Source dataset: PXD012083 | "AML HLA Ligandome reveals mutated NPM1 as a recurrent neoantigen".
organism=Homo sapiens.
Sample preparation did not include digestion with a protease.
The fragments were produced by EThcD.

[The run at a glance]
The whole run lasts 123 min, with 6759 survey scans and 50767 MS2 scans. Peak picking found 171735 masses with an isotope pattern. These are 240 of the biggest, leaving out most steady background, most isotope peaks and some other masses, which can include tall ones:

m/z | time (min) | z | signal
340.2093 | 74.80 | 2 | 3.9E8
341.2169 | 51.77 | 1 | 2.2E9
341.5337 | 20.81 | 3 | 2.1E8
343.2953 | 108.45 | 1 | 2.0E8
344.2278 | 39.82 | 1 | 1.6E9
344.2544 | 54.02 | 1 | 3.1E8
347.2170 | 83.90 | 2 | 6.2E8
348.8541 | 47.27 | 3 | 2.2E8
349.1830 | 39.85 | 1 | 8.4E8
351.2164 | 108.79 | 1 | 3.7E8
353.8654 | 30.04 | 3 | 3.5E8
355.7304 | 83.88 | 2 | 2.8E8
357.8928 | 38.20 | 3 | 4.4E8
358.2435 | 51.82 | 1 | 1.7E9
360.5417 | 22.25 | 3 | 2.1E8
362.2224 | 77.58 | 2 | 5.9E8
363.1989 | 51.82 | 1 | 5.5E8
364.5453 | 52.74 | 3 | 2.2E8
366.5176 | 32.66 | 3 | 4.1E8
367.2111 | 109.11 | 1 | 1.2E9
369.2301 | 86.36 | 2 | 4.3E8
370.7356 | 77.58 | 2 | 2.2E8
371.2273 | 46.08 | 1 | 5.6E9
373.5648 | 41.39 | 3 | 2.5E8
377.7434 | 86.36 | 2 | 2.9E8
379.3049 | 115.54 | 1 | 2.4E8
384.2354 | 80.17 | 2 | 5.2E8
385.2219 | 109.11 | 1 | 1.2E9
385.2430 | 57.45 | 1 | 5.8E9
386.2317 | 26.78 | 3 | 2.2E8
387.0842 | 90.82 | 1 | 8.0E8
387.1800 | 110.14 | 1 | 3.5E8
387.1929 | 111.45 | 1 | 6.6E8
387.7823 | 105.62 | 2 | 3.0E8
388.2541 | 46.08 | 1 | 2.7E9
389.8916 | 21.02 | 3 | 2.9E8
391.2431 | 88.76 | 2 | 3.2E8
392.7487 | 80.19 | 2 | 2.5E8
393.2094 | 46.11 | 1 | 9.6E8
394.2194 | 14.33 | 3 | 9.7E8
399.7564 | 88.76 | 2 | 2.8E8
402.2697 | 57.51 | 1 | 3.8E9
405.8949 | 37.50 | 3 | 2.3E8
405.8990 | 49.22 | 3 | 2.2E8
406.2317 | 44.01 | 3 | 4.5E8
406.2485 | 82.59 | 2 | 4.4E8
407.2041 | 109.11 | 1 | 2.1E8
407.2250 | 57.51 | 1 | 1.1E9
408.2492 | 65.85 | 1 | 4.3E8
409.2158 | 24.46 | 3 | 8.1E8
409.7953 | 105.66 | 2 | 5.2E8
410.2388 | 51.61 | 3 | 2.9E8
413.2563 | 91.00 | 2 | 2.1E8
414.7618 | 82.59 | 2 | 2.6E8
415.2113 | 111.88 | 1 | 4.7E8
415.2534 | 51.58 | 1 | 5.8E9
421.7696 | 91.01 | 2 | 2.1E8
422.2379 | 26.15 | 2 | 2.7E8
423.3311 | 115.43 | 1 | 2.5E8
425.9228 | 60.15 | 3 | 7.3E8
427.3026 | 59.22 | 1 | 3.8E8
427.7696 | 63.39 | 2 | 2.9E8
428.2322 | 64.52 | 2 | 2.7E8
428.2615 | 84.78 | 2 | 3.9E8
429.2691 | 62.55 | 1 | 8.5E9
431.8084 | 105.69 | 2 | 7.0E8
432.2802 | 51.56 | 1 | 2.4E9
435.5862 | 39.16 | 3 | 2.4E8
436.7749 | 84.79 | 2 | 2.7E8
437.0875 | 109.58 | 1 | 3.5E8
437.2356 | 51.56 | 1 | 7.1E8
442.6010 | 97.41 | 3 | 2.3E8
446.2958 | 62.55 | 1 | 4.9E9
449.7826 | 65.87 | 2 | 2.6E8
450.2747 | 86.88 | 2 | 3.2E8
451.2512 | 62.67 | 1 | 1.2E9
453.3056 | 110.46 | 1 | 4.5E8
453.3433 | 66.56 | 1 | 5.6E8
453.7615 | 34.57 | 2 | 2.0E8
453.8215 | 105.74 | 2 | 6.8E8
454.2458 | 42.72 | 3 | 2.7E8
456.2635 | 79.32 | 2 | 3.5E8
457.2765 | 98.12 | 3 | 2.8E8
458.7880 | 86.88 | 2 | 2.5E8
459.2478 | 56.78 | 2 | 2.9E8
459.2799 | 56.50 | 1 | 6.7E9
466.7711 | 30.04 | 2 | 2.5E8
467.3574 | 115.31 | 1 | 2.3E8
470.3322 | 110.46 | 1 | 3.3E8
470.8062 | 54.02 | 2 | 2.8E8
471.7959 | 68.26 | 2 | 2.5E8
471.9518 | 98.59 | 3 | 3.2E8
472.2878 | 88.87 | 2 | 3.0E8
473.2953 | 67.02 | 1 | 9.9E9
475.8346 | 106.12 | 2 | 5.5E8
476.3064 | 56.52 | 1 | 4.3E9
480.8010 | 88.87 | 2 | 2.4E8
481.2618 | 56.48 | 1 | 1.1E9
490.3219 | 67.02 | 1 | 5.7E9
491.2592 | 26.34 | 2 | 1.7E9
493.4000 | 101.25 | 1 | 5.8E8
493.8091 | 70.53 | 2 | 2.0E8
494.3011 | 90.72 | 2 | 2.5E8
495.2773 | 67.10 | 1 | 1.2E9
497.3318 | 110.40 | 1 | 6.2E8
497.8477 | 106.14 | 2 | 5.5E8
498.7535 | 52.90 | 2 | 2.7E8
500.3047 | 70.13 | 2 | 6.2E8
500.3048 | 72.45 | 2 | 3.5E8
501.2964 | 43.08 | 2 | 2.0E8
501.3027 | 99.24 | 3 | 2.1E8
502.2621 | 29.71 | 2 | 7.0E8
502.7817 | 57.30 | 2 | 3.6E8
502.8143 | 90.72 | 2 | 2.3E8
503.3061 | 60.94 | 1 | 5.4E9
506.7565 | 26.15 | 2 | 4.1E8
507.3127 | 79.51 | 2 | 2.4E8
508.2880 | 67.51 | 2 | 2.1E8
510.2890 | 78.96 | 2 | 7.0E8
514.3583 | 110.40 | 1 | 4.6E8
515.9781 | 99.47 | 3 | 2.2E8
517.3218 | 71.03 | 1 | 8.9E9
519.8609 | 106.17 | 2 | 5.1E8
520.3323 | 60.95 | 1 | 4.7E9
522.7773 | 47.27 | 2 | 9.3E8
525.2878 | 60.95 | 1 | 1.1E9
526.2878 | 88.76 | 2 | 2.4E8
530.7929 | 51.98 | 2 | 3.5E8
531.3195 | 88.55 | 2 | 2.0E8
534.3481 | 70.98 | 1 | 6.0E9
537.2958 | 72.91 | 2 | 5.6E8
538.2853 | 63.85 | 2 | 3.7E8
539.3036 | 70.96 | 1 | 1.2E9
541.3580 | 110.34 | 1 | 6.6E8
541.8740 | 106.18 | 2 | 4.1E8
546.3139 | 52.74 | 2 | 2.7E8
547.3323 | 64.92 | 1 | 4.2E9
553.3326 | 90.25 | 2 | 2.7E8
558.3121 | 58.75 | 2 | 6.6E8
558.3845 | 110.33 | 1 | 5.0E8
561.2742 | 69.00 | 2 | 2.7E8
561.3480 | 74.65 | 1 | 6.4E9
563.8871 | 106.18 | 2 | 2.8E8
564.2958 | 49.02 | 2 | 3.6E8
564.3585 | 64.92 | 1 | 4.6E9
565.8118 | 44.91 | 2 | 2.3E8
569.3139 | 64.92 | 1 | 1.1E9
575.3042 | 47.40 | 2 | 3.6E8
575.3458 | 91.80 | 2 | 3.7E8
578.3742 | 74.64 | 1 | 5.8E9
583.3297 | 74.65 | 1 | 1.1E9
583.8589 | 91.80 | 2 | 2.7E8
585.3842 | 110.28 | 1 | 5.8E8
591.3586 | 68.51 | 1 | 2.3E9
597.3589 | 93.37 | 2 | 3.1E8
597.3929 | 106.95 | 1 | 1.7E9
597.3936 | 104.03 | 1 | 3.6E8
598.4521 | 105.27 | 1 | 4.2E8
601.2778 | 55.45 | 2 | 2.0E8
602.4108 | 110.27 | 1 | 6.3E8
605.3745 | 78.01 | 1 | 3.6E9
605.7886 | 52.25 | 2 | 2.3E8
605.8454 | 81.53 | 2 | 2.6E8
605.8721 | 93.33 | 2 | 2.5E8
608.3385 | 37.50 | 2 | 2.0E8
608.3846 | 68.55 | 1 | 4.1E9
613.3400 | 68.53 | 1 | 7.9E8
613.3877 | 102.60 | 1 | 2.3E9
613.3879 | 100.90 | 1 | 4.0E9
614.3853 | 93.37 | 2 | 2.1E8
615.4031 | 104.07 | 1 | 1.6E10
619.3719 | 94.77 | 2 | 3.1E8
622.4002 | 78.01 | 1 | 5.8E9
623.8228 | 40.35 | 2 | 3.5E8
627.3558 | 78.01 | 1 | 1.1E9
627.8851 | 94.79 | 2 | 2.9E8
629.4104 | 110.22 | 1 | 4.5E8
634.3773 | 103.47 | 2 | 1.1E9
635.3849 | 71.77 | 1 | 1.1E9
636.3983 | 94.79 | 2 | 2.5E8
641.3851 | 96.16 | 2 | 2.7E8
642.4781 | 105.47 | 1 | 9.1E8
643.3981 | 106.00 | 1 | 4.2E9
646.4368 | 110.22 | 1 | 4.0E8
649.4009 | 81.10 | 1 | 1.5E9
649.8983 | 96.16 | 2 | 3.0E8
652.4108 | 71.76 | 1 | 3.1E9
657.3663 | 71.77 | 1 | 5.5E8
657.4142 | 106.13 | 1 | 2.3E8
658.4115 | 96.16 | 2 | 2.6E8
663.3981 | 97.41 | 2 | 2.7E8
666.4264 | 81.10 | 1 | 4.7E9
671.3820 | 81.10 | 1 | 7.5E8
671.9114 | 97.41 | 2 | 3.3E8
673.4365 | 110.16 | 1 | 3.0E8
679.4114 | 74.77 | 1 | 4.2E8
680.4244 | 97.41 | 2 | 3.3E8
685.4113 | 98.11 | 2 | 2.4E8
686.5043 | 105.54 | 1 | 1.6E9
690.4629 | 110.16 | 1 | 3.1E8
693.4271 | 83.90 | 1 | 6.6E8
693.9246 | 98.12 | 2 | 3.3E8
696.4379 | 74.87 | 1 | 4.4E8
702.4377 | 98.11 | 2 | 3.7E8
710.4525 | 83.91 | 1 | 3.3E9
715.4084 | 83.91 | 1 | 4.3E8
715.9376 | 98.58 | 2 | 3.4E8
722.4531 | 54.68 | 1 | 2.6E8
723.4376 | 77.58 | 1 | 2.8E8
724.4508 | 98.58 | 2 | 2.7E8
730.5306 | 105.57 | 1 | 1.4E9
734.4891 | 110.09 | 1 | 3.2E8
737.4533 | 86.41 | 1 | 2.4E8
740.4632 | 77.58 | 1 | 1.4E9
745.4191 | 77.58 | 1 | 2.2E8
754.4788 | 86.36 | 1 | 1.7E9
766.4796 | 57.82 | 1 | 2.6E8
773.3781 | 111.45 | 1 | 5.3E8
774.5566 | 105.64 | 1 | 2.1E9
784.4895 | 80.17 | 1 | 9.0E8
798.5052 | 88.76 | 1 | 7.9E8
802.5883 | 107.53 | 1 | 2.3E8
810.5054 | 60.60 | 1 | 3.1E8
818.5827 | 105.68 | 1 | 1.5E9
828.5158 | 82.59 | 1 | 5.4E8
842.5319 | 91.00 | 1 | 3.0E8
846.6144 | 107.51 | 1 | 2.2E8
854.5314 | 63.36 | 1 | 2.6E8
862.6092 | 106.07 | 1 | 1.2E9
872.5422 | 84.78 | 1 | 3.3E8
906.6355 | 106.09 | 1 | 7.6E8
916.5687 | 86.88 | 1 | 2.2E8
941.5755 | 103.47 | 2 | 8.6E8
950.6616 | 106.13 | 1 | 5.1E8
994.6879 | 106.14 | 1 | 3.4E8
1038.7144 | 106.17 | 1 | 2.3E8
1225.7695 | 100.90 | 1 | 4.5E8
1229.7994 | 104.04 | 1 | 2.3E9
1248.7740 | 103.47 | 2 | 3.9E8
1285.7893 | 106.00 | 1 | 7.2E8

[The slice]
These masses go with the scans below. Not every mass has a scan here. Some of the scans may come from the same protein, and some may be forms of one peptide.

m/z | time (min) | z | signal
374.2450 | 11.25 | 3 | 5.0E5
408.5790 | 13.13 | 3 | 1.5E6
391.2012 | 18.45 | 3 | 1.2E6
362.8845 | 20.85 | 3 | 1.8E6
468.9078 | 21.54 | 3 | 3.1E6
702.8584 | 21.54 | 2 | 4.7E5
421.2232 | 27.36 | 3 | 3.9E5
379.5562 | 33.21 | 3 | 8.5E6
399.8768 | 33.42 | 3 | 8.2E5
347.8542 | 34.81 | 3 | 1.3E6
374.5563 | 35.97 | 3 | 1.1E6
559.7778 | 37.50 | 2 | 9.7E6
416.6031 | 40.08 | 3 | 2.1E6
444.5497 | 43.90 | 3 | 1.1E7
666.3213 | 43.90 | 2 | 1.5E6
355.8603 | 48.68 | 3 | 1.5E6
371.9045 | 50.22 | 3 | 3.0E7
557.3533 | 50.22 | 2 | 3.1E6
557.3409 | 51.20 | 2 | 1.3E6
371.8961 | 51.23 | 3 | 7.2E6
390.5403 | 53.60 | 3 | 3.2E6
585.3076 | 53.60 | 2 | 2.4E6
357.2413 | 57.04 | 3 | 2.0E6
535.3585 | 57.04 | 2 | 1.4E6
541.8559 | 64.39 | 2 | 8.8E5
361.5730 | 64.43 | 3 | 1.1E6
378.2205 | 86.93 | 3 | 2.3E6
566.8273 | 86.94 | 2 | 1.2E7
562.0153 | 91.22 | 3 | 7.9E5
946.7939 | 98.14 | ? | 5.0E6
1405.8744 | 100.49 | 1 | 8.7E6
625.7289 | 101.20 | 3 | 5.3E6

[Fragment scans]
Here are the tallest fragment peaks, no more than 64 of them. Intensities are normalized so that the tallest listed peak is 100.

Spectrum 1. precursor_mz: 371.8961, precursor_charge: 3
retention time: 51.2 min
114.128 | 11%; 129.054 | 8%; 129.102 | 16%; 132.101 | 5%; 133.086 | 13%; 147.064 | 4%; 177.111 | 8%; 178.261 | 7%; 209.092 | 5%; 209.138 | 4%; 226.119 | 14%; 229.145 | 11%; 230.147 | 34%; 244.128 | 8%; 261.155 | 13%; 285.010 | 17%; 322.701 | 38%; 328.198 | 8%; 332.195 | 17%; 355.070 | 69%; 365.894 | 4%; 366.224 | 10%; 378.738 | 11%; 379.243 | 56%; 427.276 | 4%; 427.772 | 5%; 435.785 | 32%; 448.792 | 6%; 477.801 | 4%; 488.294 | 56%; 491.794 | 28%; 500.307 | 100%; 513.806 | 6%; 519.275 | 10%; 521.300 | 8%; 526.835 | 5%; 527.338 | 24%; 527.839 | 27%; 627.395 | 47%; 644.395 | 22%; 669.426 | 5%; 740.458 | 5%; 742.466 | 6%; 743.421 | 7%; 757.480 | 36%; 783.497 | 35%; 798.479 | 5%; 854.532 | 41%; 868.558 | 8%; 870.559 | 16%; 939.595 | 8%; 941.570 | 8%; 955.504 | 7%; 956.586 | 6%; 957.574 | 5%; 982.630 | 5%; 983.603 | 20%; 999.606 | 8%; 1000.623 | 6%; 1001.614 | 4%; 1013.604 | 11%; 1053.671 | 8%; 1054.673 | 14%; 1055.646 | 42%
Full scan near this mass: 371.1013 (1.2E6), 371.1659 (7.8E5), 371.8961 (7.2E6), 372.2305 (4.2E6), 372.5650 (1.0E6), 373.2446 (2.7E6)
Assignments: 132.101: y1 +L | 870.559: y7 | 435.785: y7^2 | 627.395: z5 | 783.497: z6 +R | 854.532: z7 +A | 427.772: z7^2 | 982.630: z8 +K | 244.128: b2 +DK | 740.458: b6 | 427.276: b7^2 +L | 491.794: b8^2 +E | 261.155: c2 +DK | 332.195: c3 +A | 488.294: c4 +R | 644.395: c5 +R | 322.701: c5^2 | 757.480: c6 +I | 379.243: c6^2 | 999.606: c8 +LE | 500.307: c8^2 | 226.119: b2-H2O | 365.894: precursor-H2O^3 | 366.224: precursor-NH3^3
Interpretation: DKARRILEL (confidence 0.99)

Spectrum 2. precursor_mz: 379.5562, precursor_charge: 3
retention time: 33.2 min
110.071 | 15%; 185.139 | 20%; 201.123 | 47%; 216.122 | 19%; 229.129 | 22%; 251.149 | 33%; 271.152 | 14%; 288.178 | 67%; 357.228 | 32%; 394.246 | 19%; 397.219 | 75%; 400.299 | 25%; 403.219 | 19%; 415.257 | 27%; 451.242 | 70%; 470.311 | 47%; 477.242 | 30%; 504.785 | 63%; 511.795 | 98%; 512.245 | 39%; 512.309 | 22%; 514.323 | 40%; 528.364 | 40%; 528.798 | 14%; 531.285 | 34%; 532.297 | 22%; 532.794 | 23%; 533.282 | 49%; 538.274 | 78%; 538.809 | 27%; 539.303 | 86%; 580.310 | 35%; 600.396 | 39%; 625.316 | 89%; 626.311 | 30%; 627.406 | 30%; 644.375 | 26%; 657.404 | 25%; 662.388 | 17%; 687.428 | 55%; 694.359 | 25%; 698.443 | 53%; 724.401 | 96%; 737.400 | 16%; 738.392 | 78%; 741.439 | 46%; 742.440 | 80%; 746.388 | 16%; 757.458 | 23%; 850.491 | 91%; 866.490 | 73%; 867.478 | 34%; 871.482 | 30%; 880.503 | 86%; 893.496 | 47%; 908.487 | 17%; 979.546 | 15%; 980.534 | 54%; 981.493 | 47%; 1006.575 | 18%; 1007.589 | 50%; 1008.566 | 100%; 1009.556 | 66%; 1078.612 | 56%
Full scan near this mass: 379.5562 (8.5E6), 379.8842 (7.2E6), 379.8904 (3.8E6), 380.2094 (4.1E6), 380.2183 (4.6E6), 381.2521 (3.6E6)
Assignments: 600.396: z5 | 687.428: z6 +S | 850.491: z7 +Y | 271.152: b2 +NR | 288.178: c2 +NR | 451.242: c3 +Y | 538.274: c4 +S | 738.392: c6 +SL | 866.490: c7 +K | 511.795: c8^2 +R
Interpretation: NRYSSLKRL (confidence 0.99)

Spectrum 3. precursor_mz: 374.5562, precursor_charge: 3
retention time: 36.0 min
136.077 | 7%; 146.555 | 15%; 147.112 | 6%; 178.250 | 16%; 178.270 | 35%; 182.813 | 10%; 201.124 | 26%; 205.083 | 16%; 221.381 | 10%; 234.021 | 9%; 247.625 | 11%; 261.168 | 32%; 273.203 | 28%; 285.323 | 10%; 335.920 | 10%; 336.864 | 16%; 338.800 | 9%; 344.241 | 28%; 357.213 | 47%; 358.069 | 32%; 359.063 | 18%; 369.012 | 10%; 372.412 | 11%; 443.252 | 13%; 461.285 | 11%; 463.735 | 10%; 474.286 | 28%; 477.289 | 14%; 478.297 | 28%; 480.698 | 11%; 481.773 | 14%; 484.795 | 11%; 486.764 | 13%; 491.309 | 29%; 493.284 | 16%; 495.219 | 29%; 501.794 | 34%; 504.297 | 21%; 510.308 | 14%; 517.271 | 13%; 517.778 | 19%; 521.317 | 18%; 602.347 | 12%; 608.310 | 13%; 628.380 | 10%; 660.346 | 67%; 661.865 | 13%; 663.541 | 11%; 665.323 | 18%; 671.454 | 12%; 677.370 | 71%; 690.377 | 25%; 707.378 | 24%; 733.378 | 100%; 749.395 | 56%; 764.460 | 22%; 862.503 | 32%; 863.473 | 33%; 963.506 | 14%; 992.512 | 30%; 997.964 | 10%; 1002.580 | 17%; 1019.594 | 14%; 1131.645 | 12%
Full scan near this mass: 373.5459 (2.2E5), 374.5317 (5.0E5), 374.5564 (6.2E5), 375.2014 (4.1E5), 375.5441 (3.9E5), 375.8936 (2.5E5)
Assignments: 602.347: z5 | 862.503: z7 +LF | 504.297: b4 | 261.168: c2 +SR | 521.317: c4 +LF | 764.460: c6 +RS | 201.124: y2-H2O
Interpretation: SRLFRSRSL (confidence 0.55); another sequence or form (confidence 0.45)

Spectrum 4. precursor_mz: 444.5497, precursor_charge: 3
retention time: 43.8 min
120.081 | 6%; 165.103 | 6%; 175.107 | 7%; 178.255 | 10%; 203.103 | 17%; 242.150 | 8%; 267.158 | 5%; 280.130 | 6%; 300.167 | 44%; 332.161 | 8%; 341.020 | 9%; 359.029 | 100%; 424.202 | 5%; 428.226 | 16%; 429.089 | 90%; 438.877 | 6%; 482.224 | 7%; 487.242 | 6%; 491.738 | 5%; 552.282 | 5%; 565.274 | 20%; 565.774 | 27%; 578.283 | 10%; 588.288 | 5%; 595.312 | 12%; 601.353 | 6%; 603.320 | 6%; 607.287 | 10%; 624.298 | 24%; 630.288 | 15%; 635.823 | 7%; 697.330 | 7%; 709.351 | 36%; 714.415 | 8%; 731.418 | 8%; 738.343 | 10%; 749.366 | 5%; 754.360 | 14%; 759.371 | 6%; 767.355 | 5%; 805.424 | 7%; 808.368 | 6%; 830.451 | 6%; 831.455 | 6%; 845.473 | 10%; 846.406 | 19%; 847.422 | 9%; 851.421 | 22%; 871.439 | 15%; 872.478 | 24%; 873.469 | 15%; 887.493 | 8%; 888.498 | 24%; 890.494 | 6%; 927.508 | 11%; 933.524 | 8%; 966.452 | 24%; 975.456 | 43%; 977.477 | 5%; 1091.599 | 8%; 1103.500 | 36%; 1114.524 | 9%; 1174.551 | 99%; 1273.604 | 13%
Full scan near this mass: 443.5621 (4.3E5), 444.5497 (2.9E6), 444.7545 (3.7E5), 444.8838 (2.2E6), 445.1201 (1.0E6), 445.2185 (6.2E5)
Assignments: 697.330: y6 | 754.360: y7 +G | 491.738: y9^2 +DL | 565.274: y10^2 +F | 487.242: z4 | 624.298: z5 +H | 738.343: z7 +GG | 851.421: z8 +L | 966.452: z9 +D | 203.103: b2 +TT | 578.283: b5 +FDL | 482.224: c4 | 595.312: c5 +L | 709.351: c7 +GG | 846.406: c8 +H | 975.456: c9 +E | 1103.500: c10 +Q | 1174.551: c11 +A | 607.287: y11-NH3^2 | 1114.524: z10+H | 332.161: b3-H2O | 175.107: a2 | 438.877: precursor-NH3^3 | 120.081: imm. F | 565.774: y10^2 iso1
Interpretation: TTFDLGGHEQAR (confidence 0.99)

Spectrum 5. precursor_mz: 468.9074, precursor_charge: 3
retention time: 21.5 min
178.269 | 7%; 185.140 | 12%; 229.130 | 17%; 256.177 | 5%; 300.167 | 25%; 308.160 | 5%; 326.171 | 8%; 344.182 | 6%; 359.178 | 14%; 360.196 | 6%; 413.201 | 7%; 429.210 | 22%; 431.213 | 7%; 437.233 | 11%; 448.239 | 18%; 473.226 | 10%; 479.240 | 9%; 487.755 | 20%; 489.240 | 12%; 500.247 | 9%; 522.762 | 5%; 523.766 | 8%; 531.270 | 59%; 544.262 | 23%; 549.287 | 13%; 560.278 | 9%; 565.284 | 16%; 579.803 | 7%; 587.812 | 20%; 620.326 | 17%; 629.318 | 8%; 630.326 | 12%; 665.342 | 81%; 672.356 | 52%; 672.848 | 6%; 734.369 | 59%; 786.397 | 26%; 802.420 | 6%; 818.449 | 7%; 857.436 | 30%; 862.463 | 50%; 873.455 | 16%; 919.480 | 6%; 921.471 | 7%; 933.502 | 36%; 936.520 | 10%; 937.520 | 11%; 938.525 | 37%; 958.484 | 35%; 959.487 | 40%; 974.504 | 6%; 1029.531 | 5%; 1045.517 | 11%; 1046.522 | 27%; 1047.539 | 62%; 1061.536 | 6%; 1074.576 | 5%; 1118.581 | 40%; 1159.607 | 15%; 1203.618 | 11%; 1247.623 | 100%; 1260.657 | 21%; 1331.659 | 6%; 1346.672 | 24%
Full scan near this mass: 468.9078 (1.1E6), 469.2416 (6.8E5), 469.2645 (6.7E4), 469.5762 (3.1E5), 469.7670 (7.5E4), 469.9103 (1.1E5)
Assignments: 489.240: y4 | 560.278: y5 +A | 802.420: y7 +NK | 873.455: y8 +A | 437.233: y8^2 | 974.504: y9 +T | 487.755: y9^2 | 1061.536: y10 +S | 531.270: y10^2 | 587.812: y11^2 +I | 359.178: z3 +AER | 473.226: z4 +N | 544.262: z5 +A | 672.356: z6 +K | 786.397: z7 +N | 857.436: z8 +A | 958.484: z9 +T | 1045.517: z10 +S | 579.803: z11^2 +I | 630.326: z12^2 +T | 344.182: b3 +ETI | 431.213: b4 +S | 448.239: c4 | 549.287: c5 +T | 620.326: c6 +A | 734.369: c7 +N | 862.463: c8 +K | 933.502: c9 +A | 1047.539: c10 +N | 1118.581: c11 +A | 1247.623: c12 +E | 479.240: y9-NH3^2 | 522.762: y10-NH3^2 | 959.487: z9+H | 1046.522: z10+H | 1159.607: z11+H | 1260.657: z12+H | 326.171: b3-H2O | 413.201: b4-H2O
Interpretation: ETISTANKANAER (confidence 0.99)

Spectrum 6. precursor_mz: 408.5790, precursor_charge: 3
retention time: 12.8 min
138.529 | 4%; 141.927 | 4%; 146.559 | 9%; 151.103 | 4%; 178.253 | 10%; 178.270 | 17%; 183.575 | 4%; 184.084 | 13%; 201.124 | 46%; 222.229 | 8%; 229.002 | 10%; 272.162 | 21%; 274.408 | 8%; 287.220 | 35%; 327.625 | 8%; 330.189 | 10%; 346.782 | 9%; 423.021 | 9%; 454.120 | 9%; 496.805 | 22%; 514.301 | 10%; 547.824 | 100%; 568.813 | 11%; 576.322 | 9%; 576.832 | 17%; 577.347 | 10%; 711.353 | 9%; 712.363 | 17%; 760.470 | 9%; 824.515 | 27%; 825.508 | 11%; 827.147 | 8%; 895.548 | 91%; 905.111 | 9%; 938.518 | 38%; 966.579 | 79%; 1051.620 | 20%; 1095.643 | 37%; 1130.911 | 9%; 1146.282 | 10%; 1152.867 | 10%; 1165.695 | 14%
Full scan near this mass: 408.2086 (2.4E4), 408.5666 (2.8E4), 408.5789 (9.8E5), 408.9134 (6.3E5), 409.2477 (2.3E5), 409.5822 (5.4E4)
Assignments: 514.301: y5 | 330.189: z3 +AQK | 938.518: z9 | 1051.620: z10 +L | 287.220: c2 +RL | 824.515: c7 | 895.548: c8 +A | 966.579: c9 +A | 547.824: c10^2 +Q | 712.363: y7-NH3
Interpretation: RLKPTNPAAQK (confidence 0.99)

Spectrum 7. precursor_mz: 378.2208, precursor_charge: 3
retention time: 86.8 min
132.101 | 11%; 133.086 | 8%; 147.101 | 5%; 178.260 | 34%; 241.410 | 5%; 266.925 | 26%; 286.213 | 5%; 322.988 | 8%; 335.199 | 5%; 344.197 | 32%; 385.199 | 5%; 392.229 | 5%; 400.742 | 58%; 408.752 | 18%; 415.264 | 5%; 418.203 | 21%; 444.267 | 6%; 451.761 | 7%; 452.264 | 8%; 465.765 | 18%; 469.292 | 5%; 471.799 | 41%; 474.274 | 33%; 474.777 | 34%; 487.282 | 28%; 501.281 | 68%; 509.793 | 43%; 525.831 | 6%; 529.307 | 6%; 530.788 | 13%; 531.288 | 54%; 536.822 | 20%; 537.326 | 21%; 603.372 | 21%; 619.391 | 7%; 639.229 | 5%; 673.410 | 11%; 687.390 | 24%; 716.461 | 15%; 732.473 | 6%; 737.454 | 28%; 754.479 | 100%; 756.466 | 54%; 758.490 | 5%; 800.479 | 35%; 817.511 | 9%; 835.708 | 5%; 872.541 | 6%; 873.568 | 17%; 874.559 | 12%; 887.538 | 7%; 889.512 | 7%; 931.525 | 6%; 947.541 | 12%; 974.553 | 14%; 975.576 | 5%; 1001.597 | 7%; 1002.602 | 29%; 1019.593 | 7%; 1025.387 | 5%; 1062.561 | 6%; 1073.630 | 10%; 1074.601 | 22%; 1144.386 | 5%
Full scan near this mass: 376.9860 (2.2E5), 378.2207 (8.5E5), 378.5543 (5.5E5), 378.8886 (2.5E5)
Assignments: 132.101: y1 +L | 619.391: y5 | 732.473: y6 +L | 603.372: z5 | 716.461: z6 +L | 1001.597: z8 +ER | 392.229: b6^2 | 465.765: b7^2 +F | 501.281: b8^2 +A | 418.203: c3 +DER | 531.288: c4 +L | 687.390: c5 +R | 344.197: c5^2 | 800.479: c6 +I | 400.742: c6^2 | 947.541: c7 +F | 474.274: c7^2 | 509.793: c8^2 +A | 873.568: z7+H | 1002.602: z8+H | 474.777: c7^2 iso1
Interpretation: DERLRIFAL (confidence 0.99)

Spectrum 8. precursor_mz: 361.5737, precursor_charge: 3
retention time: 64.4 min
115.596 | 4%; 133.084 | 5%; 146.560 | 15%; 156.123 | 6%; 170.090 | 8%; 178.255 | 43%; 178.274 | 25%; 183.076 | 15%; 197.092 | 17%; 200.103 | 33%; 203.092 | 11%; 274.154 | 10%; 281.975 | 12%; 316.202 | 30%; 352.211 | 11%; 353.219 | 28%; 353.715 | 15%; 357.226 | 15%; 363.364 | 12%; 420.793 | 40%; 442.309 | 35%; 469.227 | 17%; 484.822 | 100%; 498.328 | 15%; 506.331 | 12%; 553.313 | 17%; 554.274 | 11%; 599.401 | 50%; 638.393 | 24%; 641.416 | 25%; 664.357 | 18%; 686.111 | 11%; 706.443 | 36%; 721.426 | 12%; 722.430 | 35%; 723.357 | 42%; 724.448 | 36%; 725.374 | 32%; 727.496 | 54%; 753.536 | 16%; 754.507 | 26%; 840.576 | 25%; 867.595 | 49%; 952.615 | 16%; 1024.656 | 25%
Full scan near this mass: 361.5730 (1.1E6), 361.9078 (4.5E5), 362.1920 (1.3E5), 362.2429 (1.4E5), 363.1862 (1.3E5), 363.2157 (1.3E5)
Assignments: 442.309: y7^2 | 506.331: y8^2 +Q | 357.226: z3 +IQL | 641.416: z5 +RK | 754.507: z6 +L | 867.595: z7 +L | 498.328: z8^2 +Q | 200.103: b2 +AQ | 599.401: c5 | 727.496: c6 +K | 840.576: c7 +I | 420.793: c7^2 | 484.822: c8^2 +Q | 183.076: b2-NH3
Interpretation: AQLLRKIQL (confidence 0.99)

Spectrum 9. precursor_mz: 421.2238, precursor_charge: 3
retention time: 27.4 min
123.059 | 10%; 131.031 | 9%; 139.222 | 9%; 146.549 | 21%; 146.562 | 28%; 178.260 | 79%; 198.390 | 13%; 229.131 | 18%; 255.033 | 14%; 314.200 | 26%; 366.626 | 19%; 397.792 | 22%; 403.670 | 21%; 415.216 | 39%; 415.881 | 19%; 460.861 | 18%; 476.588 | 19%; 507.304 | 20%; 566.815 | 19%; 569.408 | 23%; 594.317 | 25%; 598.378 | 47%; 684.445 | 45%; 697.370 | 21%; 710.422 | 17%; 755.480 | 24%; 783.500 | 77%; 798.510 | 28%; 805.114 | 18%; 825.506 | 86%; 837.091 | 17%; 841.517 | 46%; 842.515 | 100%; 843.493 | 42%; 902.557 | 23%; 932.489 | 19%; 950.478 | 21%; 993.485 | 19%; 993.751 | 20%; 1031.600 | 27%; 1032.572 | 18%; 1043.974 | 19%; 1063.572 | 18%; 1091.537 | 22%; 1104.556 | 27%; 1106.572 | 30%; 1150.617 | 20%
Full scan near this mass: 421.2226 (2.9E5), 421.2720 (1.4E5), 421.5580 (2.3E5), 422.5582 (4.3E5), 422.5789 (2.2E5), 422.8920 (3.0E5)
Assignments: nothing assigned
Interpretation: none found

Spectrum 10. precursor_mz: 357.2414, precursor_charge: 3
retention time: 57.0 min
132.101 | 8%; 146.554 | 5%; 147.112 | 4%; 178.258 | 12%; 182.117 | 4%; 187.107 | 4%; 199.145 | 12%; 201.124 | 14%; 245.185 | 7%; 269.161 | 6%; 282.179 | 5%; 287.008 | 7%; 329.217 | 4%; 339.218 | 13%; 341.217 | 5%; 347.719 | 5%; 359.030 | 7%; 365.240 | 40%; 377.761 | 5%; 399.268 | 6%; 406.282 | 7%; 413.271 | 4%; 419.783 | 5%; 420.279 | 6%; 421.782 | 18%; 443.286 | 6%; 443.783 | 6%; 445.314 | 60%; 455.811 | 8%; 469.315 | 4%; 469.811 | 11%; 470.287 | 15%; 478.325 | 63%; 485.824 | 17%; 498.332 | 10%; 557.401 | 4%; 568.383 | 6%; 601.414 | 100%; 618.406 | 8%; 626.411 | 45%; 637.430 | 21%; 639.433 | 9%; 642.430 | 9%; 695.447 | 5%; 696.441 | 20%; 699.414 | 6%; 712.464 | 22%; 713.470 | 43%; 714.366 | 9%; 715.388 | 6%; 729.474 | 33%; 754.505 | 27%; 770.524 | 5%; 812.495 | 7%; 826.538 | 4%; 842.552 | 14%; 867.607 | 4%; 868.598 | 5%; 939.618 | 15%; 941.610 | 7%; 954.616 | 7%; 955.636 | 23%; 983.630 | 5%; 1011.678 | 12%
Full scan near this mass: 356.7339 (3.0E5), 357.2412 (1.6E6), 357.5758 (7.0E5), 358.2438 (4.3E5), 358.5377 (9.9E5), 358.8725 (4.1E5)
Assignments: 132.101: y1 +L | 245.185: y2 +I | 642.430: y5 +RQI | 770.524: y6 +K | 485.824: y8^2 +SI | 626.411: z5 | 754.505: z6 +K | 377.761: z6^2 | 954.616: z8 +SI | 187.107: b2 +VS | 413.271: b7^2 | 469.811: b8^2 +I | 445.314: c4 | 601.414: c5 +R | 729.474: c6 +Q | 365.240: c6^2 | 842.552: c7 +I | 421.782: c7^2 | 955.636: c8 +I | 478.325: c8^2 | 868.598: z7+H | 282.179: b3-H2O | 347.719: b6-H2O^2 | 201.124: int(SI) | 329.217: int(SIK)
Interpretation: VSIKRQIIL (confidence 0.99)

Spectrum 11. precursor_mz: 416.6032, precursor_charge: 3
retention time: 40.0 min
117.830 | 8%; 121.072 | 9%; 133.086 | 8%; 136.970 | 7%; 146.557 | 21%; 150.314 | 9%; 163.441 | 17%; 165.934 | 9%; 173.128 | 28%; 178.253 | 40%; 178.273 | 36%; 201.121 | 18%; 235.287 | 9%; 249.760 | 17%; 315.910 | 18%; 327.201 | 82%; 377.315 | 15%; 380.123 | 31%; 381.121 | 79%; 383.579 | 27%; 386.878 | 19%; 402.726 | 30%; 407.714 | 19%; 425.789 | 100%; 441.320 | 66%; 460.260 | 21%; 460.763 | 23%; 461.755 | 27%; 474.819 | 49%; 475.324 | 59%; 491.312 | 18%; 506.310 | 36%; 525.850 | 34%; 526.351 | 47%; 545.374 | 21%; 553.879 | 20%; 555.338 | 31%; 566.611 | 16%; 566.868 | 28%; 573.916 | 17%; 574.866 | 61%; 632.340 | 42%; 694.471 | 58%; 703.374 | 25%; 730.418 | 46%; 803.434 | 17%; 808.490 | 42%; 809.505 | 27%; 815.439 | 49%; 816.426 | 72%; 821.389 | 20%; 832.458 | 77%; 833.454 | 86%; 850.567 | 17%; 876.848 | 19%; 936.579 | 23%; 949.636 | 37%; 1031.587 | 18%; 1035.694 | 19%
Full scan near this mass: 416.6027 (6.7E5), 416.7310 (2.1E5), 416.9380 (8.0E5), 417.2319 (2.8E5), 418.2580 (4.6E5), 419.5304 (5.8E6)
Assignments: 574.866: y10^2 | 383.579: y10^3 | 555.338: z5 | 808.490: z7 +RP | 936.579: z8 +K | 566.868: b10^2 | 441.320: c4 | 694.471: c6 +RP | 850.567: c7 +R | 425.789: c7^2 | 949.636: c8 +V | 475.324: c8^2 | 525.850: c9^2 +T
Interpretation: VPVKRPRVTVP (confidence 0.99)

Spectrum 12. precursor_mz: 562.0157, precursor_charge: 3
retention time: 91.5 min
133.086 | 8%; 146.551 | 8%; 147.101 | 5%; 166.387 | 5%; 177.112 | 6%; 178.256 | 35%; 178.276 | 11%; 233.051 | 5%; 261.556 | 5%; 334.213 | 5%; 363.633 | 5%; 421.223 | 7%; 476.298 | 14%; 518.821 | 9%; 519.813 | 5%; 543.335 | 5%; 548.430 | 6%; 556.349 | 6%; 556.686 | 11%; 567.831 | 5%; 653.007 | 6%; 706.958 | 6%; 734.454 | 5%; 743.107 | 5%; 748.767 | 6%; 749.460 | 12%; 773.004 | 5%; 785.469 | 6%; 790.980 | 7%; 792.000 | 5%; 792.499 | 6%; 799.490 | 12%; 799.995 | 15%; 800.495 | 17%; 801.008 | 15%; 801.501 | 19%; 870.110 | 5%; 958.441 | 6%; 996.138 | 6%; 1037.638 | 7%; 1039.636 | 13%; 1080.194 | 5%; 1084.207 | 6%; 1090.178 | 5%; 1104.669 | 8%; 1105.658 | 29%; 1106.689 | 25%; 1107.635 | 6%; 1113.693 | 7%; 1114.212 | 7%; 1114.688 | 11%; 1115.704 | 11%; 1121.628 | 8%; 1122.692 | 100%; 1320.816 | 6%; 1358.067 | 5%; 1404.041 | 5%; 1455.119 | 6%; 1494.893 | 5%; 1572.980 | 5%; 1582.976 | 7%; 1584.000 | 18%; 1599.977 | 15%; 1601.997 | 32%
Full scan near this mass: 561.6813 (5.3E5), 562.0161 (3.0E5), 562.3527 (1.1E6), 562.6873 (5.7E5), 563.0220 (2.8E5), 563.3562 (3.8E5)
Assignments: nothing assigned
Interpretation: none found

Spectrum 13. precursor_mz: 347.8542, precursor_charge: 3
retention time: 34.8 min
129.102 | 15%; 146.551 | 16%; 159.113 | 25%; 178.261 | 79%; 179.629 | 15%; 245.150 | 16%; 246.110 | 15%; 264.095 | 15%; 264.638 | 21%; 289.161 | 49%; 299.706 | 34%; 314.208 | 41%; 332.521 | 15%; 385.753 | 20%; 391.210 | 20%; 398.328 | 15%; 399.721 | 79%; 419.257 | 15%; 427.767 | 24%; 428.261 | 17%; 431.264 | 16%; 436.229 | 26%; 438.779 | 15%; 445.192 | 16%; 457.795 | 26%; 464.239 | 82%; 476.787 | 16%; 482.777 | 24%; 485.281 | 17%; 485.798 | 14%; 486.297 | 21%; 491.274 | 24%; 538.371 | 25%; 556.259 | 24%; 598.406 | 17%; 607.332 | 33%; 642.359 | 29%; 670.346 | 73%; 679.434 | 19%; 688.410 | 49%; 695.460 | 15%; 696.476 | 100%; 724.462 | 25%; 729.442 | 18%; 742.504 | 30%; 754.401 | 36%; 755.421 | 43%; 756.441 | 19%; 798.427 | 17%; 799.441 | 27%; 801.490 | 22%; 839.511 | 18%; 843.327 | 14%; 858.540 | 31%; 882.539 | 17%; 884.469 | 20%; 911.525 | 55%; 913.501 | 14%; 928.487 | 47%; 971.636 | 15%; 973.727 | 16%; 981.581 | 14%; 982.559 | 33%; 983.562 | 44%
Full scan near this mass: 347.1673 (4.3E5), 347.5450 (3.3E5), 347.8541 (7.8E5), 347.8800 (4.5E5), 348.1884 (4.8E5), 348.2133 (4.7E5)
Assignments: 486.297: y4 | 607.332: z5 | 754.401: z6 +F | 556.259: b4 | 391.210: b6^2 +PK | 289.161: c2 +DR | 436.229: c3 +F | 670.346: c5 +HP | 798.427: c6 +K | 399.721: c6^2 | 464.239: c7^2 +E
Interpretation: DRFHPKEL (confidence 0.99)

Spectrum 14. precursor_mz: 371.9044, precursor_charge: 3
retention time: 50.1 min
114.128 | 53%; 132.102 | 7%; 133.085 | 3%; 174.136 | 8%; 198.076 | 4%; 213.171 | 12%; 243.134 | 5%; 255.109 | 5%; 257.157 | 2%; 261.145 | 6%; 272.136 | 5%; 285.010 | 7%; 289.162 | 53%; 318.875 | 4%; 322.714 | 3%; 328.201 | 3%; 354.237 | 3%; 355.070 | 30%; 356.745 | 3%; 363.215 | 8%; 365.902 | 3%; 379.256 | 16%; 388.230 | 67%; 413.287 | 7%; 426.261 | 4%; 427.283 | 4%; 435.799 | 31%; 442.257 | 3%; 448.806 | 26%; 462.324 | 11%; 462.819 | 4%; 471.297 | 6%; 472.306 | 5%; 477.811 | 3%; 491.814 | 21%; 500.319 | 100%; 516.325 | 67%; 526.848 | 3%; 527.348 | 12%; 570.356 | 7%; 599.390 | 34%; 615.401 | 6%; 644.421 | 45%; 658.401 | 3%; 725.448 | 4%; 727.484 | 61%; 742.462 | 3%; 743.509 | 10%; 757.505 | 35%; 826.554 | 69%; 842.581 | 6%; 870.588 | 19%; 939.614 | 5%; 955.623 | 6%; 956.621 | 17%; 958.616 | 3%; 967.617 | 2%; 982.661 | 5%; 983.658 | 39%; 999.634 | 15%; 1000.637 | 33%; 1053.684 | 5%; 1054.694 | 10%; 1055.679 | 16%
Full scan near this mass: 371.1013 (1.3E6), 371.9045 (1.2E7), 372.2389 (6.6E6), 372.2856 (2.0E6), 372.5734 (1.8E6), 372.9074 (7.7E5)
Assignments: 132.102: y1 +L | 261.145: y2 +E | 743.509: y6 | 471.297: z4 | 599.390: z5 +K | 727.484: z6 +K | 826.554: z7 +V | 982.661: z8 +R | 272.136: b2 +DR | 427.283: b7^2 | 289.162: c2 +DR | 388.230: c3 +V | 516.325: c4 +K | 644.421: c5 +K | 322.714: c5^2 | 757.505: c6 +I | 379.256: c6^2 | 870.588: c7 +I | 435.799: c7^2 | 999.634: c8 +E | 500.319: c8^2 | 243.134: y2-H2O | 983.658: z8+H | 255.109: b2-NH3 | 365.902: precursor-H2O^3
Interpretation: DRVKKIIEL (confidence 0.99)

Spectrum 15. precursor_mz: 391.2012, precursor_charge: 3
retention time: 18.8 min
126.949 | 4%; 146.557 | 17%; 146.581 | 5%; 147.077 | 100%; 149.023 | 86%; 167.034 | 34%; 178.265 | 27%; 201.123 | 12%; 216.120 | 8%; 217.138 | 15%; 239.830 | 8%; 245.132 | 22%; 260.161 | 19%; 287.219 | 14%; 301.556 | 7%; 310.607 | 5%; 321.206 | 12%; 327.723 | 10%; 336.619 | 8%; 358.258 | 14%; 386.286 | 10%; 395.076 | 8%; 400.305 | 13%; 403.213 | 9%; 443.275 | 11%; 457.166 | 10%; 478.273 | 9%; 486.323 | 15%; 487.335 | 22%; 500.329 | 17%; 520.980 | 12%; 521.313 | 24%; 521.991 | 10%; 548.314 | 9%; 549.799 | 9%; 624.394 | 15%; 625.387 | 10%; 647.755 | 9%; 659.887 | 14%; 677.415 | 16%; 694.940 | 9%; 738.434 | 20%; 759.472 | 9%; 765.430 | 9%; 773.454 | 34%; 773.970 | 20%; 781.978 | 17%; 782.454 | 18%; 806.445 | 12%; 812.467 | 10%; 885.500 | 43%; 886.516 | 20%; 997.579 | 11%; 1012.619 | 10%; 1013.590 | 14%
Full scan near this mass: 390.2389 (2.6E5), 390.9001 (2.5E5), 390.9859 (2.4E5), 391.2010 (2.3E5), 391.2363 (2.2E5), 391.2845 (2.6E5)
Assignments: nothing assigned
Interpretation: unknown

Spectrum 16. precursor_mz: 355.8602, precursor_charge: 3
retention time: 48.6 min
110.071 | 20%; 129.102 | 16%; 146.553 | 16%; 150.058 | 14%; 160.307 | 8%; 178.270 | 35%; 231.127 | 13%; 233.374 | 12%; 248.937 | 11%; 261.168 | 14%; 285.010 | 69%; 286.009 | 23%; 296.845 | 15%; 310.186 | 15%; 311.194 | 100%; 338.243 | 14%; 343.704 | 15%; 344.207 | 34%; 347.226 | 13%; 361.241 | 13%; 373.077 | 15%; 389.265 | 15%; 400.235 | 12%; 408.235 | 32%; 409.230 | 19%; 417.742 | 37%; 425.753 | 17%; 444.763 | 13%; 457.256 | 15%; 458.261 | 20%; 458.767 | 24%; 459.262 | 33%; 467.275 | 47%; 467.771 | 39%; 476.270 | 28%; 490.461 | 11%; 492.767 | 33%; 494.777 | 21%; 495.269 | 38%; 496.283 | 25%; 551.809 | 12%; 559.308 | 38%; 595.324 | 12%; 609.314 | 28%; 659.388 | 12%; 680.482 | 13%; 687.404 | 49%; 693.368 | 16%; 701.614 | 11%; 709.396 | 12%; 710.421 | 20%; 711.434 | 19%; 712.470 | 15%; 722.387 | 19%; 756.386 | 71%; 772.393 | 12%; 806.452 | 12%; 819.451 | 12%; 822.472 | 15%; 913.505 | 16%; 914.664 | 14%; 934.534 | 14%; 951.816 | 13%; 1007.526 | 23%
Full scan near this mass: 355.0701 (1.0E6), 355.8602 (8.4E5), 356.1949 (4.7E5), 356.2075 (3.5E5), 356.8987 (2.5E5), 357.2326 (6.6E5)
Assignments: 150.058: y1 +M | 772.393: y6 | 609.314: z5 | 756.386: z6 +F | 409.230: b6^2 | 458.767: b7^2 +V | 311.194: c2 +HR | 458.261: c3 +F | 559.308: c4 +T | 687.404: c5 +K | 344.207: c5^2 | 417.742: c6^2 +F | 467.275: c7^2 +V | 310.186: c2-H | 457.256: c3-H | 110.071: imm. H
Interpretation: HRFTKFVM (confidence 0.99)

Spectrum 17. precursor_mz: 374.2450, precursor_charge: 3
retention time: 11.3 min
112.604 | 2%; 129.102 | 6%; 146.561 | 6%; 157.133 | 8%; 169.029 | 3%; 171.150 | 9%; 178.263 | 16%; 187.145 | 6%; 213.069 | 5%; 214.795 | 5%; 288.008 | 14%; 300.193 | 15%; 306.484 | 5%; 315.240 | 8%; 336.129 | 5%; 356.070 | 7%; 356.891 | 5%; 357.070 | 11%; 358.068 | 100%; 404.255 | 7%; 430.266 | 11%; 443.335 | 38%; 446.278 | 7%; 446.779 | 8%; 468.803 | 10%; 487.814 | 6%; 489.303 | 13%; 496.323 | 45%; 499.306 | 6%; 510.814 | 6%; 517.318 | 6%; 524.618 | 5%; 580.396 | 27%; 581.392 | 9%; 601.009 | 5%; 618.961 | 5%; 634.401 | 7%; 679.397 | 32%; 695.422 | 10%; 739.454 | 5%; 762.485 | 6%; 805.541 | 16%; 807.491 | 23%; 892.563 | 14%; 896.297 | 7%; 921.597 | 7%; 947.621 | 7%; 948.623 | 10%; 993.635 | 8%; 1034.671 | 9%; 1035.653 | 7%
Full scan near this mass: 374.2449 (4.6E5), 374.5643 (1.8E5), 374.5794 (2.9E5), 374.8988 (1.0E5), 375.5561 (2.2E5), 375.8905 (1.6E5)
Assignments: 430.266: y4 | 695.422: y6 +HK | 468.803: y8^2 +IK | 679.397: z6 | 807.491: z7 +K | 404.255: z7^2 | 487.814: b9^2 | 315.240: c3 +ALI | 443.335: c4 +K | 580.396: c5 +H | 805.541: c7 +KP | 892.563: c8 +S | 496.323: c9^2 +V | 129.102: y1-H2O | 1034.671: z9+H | 157.133: a2
Interpretation: ALIKHKPSVK (confidence 0.99)

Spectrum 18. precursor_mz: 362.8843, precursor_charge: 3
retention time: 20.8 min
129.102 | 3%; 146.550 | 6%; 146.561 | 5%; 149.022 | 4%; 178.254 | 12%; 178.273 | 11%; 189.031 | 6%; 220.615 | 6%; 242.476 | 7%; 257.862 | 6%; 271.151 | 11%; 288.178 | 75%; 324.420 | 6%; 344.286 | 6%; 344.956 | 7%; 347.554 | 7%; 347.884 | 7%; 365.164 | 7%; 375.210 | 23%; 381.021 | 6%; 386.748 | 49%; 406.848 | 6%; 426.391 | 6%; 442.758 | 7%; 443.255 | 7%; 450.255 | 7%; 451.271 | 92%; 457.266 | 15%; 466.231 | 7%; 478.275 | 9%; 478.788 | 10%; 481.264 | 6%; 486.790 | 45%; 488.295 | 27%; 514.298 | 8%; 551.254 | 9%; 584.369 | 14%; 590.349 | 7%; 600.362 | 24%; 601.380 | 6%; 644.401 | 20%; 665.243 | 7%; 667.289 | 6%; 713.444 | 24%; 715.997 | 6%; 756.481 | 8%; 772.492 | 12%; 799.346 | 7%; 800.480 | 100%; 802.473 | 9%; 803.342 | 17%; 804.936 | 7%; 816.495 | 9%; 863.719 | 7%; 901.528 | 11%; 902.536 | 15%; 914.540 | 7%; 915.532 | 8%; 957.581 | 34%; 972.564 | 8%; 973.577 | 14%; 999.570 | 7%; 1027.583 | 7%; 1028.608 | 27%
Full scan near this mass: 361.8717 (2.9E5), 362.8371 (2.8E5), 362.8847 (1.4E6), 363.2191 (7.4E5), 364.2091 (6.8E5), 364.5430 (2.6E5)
Assignments: 816.495: y7 | 600.362: z5 | 713.444: z6 +L | 800.480: z7 +S | 478.788: z8^2 +R | 271.151: b2 +NR | 442.758: b7^2 | 478.275: b8^2 +A | 288.178: c2 +NR | 375.210: c3 +S | 488.295: c4 +L | 644.401: c5 +R | 772.492: c6 +K | 386.748: c6^2 | 901.528: c7 +E | 451.271: c7^2 | 972.564: c8 +A | 486.790: c8^2 | 443.255: y4-NH3 | 957.581: z8+H
Interpretation: NRSLRKEAL (confidence 0.99)

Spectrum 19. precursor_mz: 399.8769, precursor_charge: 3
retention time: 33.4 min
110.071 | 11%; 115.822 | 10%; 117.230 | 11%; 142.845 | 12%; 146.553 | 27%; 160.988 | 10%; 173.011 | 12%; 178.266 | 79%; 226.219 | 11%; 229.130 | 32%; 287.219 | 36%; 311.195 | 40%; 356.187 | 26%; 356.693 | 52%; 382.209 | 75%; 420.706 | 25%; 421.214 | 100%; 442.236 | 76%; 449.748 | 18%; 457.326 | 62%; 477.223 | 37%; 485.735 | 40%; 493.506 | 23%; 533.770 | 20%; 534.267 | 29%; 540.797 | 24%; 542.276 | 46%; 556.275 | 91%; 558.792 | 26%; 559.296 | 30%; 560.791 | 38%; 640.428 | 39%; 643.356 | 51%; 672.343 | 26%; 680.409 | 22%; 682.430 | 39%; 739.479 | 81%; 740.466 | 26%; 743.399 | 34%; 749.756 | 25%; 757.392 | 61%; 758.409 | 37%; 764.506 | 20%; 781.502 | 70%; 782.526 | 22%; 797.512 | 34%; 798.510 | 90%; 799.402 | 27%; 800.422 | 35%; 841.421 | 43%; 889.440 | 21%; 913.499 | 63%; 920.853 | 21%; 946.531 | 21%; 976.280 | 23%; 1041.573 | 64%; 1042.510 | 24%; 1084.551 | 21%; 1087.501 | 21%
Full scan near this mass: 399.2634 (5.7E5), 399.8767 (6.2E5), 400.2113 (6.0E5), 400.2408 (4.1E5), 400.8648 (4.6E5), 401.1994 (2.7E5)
Assignments: 643.356: z5 | 757.392: z6 +N | 477.223: b7^2 | 533.770: b8^2 +I | 311.195: c2 +HR | 442.236: c3 +M | 556.275: c4 +N | 356.693: c5^2 +R | 841.421: c6 +E | 421.214: c6^2 | 485.735: c7^2 +E | 542.276: c8^2 +I | 758.409: z6+H | 889.440: z7+H | 110.071: imm. H
Interpretation: HRMNREEIL (confidence 0.99)

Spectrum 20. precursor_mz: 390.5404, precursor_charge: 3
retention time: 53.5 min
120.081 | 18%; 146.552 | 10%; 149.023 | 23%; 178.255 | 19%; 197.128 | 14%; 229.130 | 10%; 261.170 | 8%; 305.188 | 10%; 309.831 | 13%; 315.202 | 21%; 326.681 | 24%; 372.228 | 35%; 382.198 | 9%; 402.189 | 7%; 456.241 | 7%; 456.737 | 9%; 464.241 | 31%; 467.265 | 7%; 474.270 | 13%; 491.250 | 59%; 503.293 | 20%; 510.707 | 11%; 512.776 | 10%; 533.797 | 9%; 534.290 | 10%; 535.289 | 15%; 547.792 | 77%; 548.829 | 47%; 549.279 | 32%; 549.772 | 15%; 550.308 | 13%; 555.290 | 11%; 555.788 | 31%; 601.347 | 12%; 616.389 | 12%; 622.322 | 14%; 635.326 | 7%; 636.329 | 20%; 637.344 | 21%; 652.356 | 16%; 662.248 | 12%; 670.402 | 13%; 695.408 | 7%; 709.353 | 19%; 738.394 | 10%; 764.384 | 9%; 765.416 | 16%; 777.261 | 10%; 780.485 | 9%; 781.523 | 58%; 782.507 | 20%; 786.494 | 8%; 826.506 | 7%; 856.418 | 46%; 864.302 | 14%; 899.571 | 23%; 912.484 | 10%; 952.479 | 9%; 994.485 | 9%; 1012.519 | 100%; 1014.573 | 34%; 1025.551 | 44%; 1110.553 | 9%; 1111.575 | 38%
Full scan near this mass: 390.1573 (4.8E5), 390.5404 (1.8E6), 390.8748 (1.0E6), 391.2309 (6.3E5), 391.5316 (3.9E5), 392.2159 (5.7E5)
Assignments: 652.356: y5 | 326.681: y5^2 | 464.241: y7^2 +FQ | 309.831: y7^3 | 315.202: z2 +RR | 636.329: z5 +SSF | 764.384: z6 +Q | 456.241: z7^2 +F | 512.776: z8^2 +L | 535.289: c4 | 622.322: c5 +S | 709.353: c6 +S | 856.418: c7 +F | 1012.519: c8 +R | 635.326: y5-NH3 | 382.198: y6-NH3^2 | 550.308: z4+H | 637.344: z5+H | 1025.551: z8+H | 120.081: imm. F
Interpretation: ELFQSSFRR (confidence 0.99)

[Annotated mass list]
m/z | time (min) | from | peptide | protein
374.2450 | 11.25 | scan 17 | ALIKHKPSVK | CCT6A
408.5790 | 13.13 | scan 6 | RLKPTNPAAQK | NUP98
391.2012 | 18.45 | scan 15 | no label | -
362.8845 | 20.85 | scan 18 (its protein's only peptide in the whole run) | NRSLRKEAL | HSDL1 (rests on one peptide)
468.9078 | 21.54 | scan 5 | ETISTANKANAER | SPC25
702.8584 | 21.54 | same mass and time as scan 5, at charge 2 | ETISTANKANAER | SPC25
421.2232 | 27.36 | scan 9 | no label | -
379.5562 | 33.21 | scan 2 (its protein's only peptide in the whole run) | NRYSSLKRL | SHISA7 (rests on one peptide)
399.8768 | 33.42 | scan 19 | HRMNREEIL | RABGGTB
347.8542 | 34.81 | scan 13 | DRFHPKEL | EIF2AK4
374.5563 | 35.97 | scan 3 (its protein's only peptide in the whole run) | SRLFRSRSL (uncertain) | ABHD15, if the peptide is right (rests on one peptide)
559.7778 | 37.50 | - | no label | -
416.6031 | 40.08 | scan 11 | VPVKRPRVTVP | RALY
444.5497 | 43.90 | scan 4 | TTFDLGGHEQAR | SAR1A
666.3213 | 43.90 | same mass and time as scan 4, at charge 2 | TTFDLGGHEQAR | SAR1A
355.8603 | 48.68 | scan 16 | HRFTKFVM | MOB4
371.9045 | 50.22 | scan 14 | DRVKKIIEL | CCT6A
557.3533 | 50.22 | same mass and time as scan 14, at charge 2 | DRVKKIIEL | CCT6A
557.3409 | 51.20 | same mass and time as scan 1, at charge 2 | DKARRILEL | PRKDC
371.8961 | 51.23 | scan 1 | DKARRILEL | PRKDC
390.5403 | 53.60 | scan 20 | ELFQSSFRR | PRKDC
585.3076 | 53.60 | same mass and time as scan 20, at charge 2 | ELFQSSFRR | PRKDC
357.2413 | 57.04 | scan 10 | VSIKRQIIL | PRC1
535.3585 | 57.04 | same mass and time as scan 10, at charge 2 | VSIKRQIIL | PRC1
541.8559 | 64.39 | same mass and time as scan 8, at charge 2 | AQLLRKIQL | PSMD13
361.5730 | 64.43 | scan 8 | AQLLRKIQL | PSMD13
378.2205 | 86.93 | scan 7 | DERLRIFAL | NUP98
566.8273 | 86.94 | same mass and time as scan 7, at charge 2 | DERLRIFAL | NUP98
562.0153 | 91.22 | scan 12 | no label | -
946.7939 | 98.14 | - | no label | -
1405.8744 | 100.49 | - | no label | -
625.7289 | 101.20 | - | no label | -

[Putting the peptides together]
- Scans 1 and 20: 2 peptides of DNA-dependent protein kinase catalytic subunit (PRKDC, P78527). These scans cover residues 1776-1784 and 3354-3362 of its 4128 residues.
- Scans 6 and 7: 2 peptides of Nuclear pore complex protein Nup98-Nup96 (NUP98, P52948). These scans cover residues 532-542 and 1393-1401 of its 1817 residues.
- Scans 14 and 17: 2 peptides of T-complex protein 1 subunit zeta (CCT6A, P40227). These scans cover residues 269-277 and 421-430 of its 531 residues.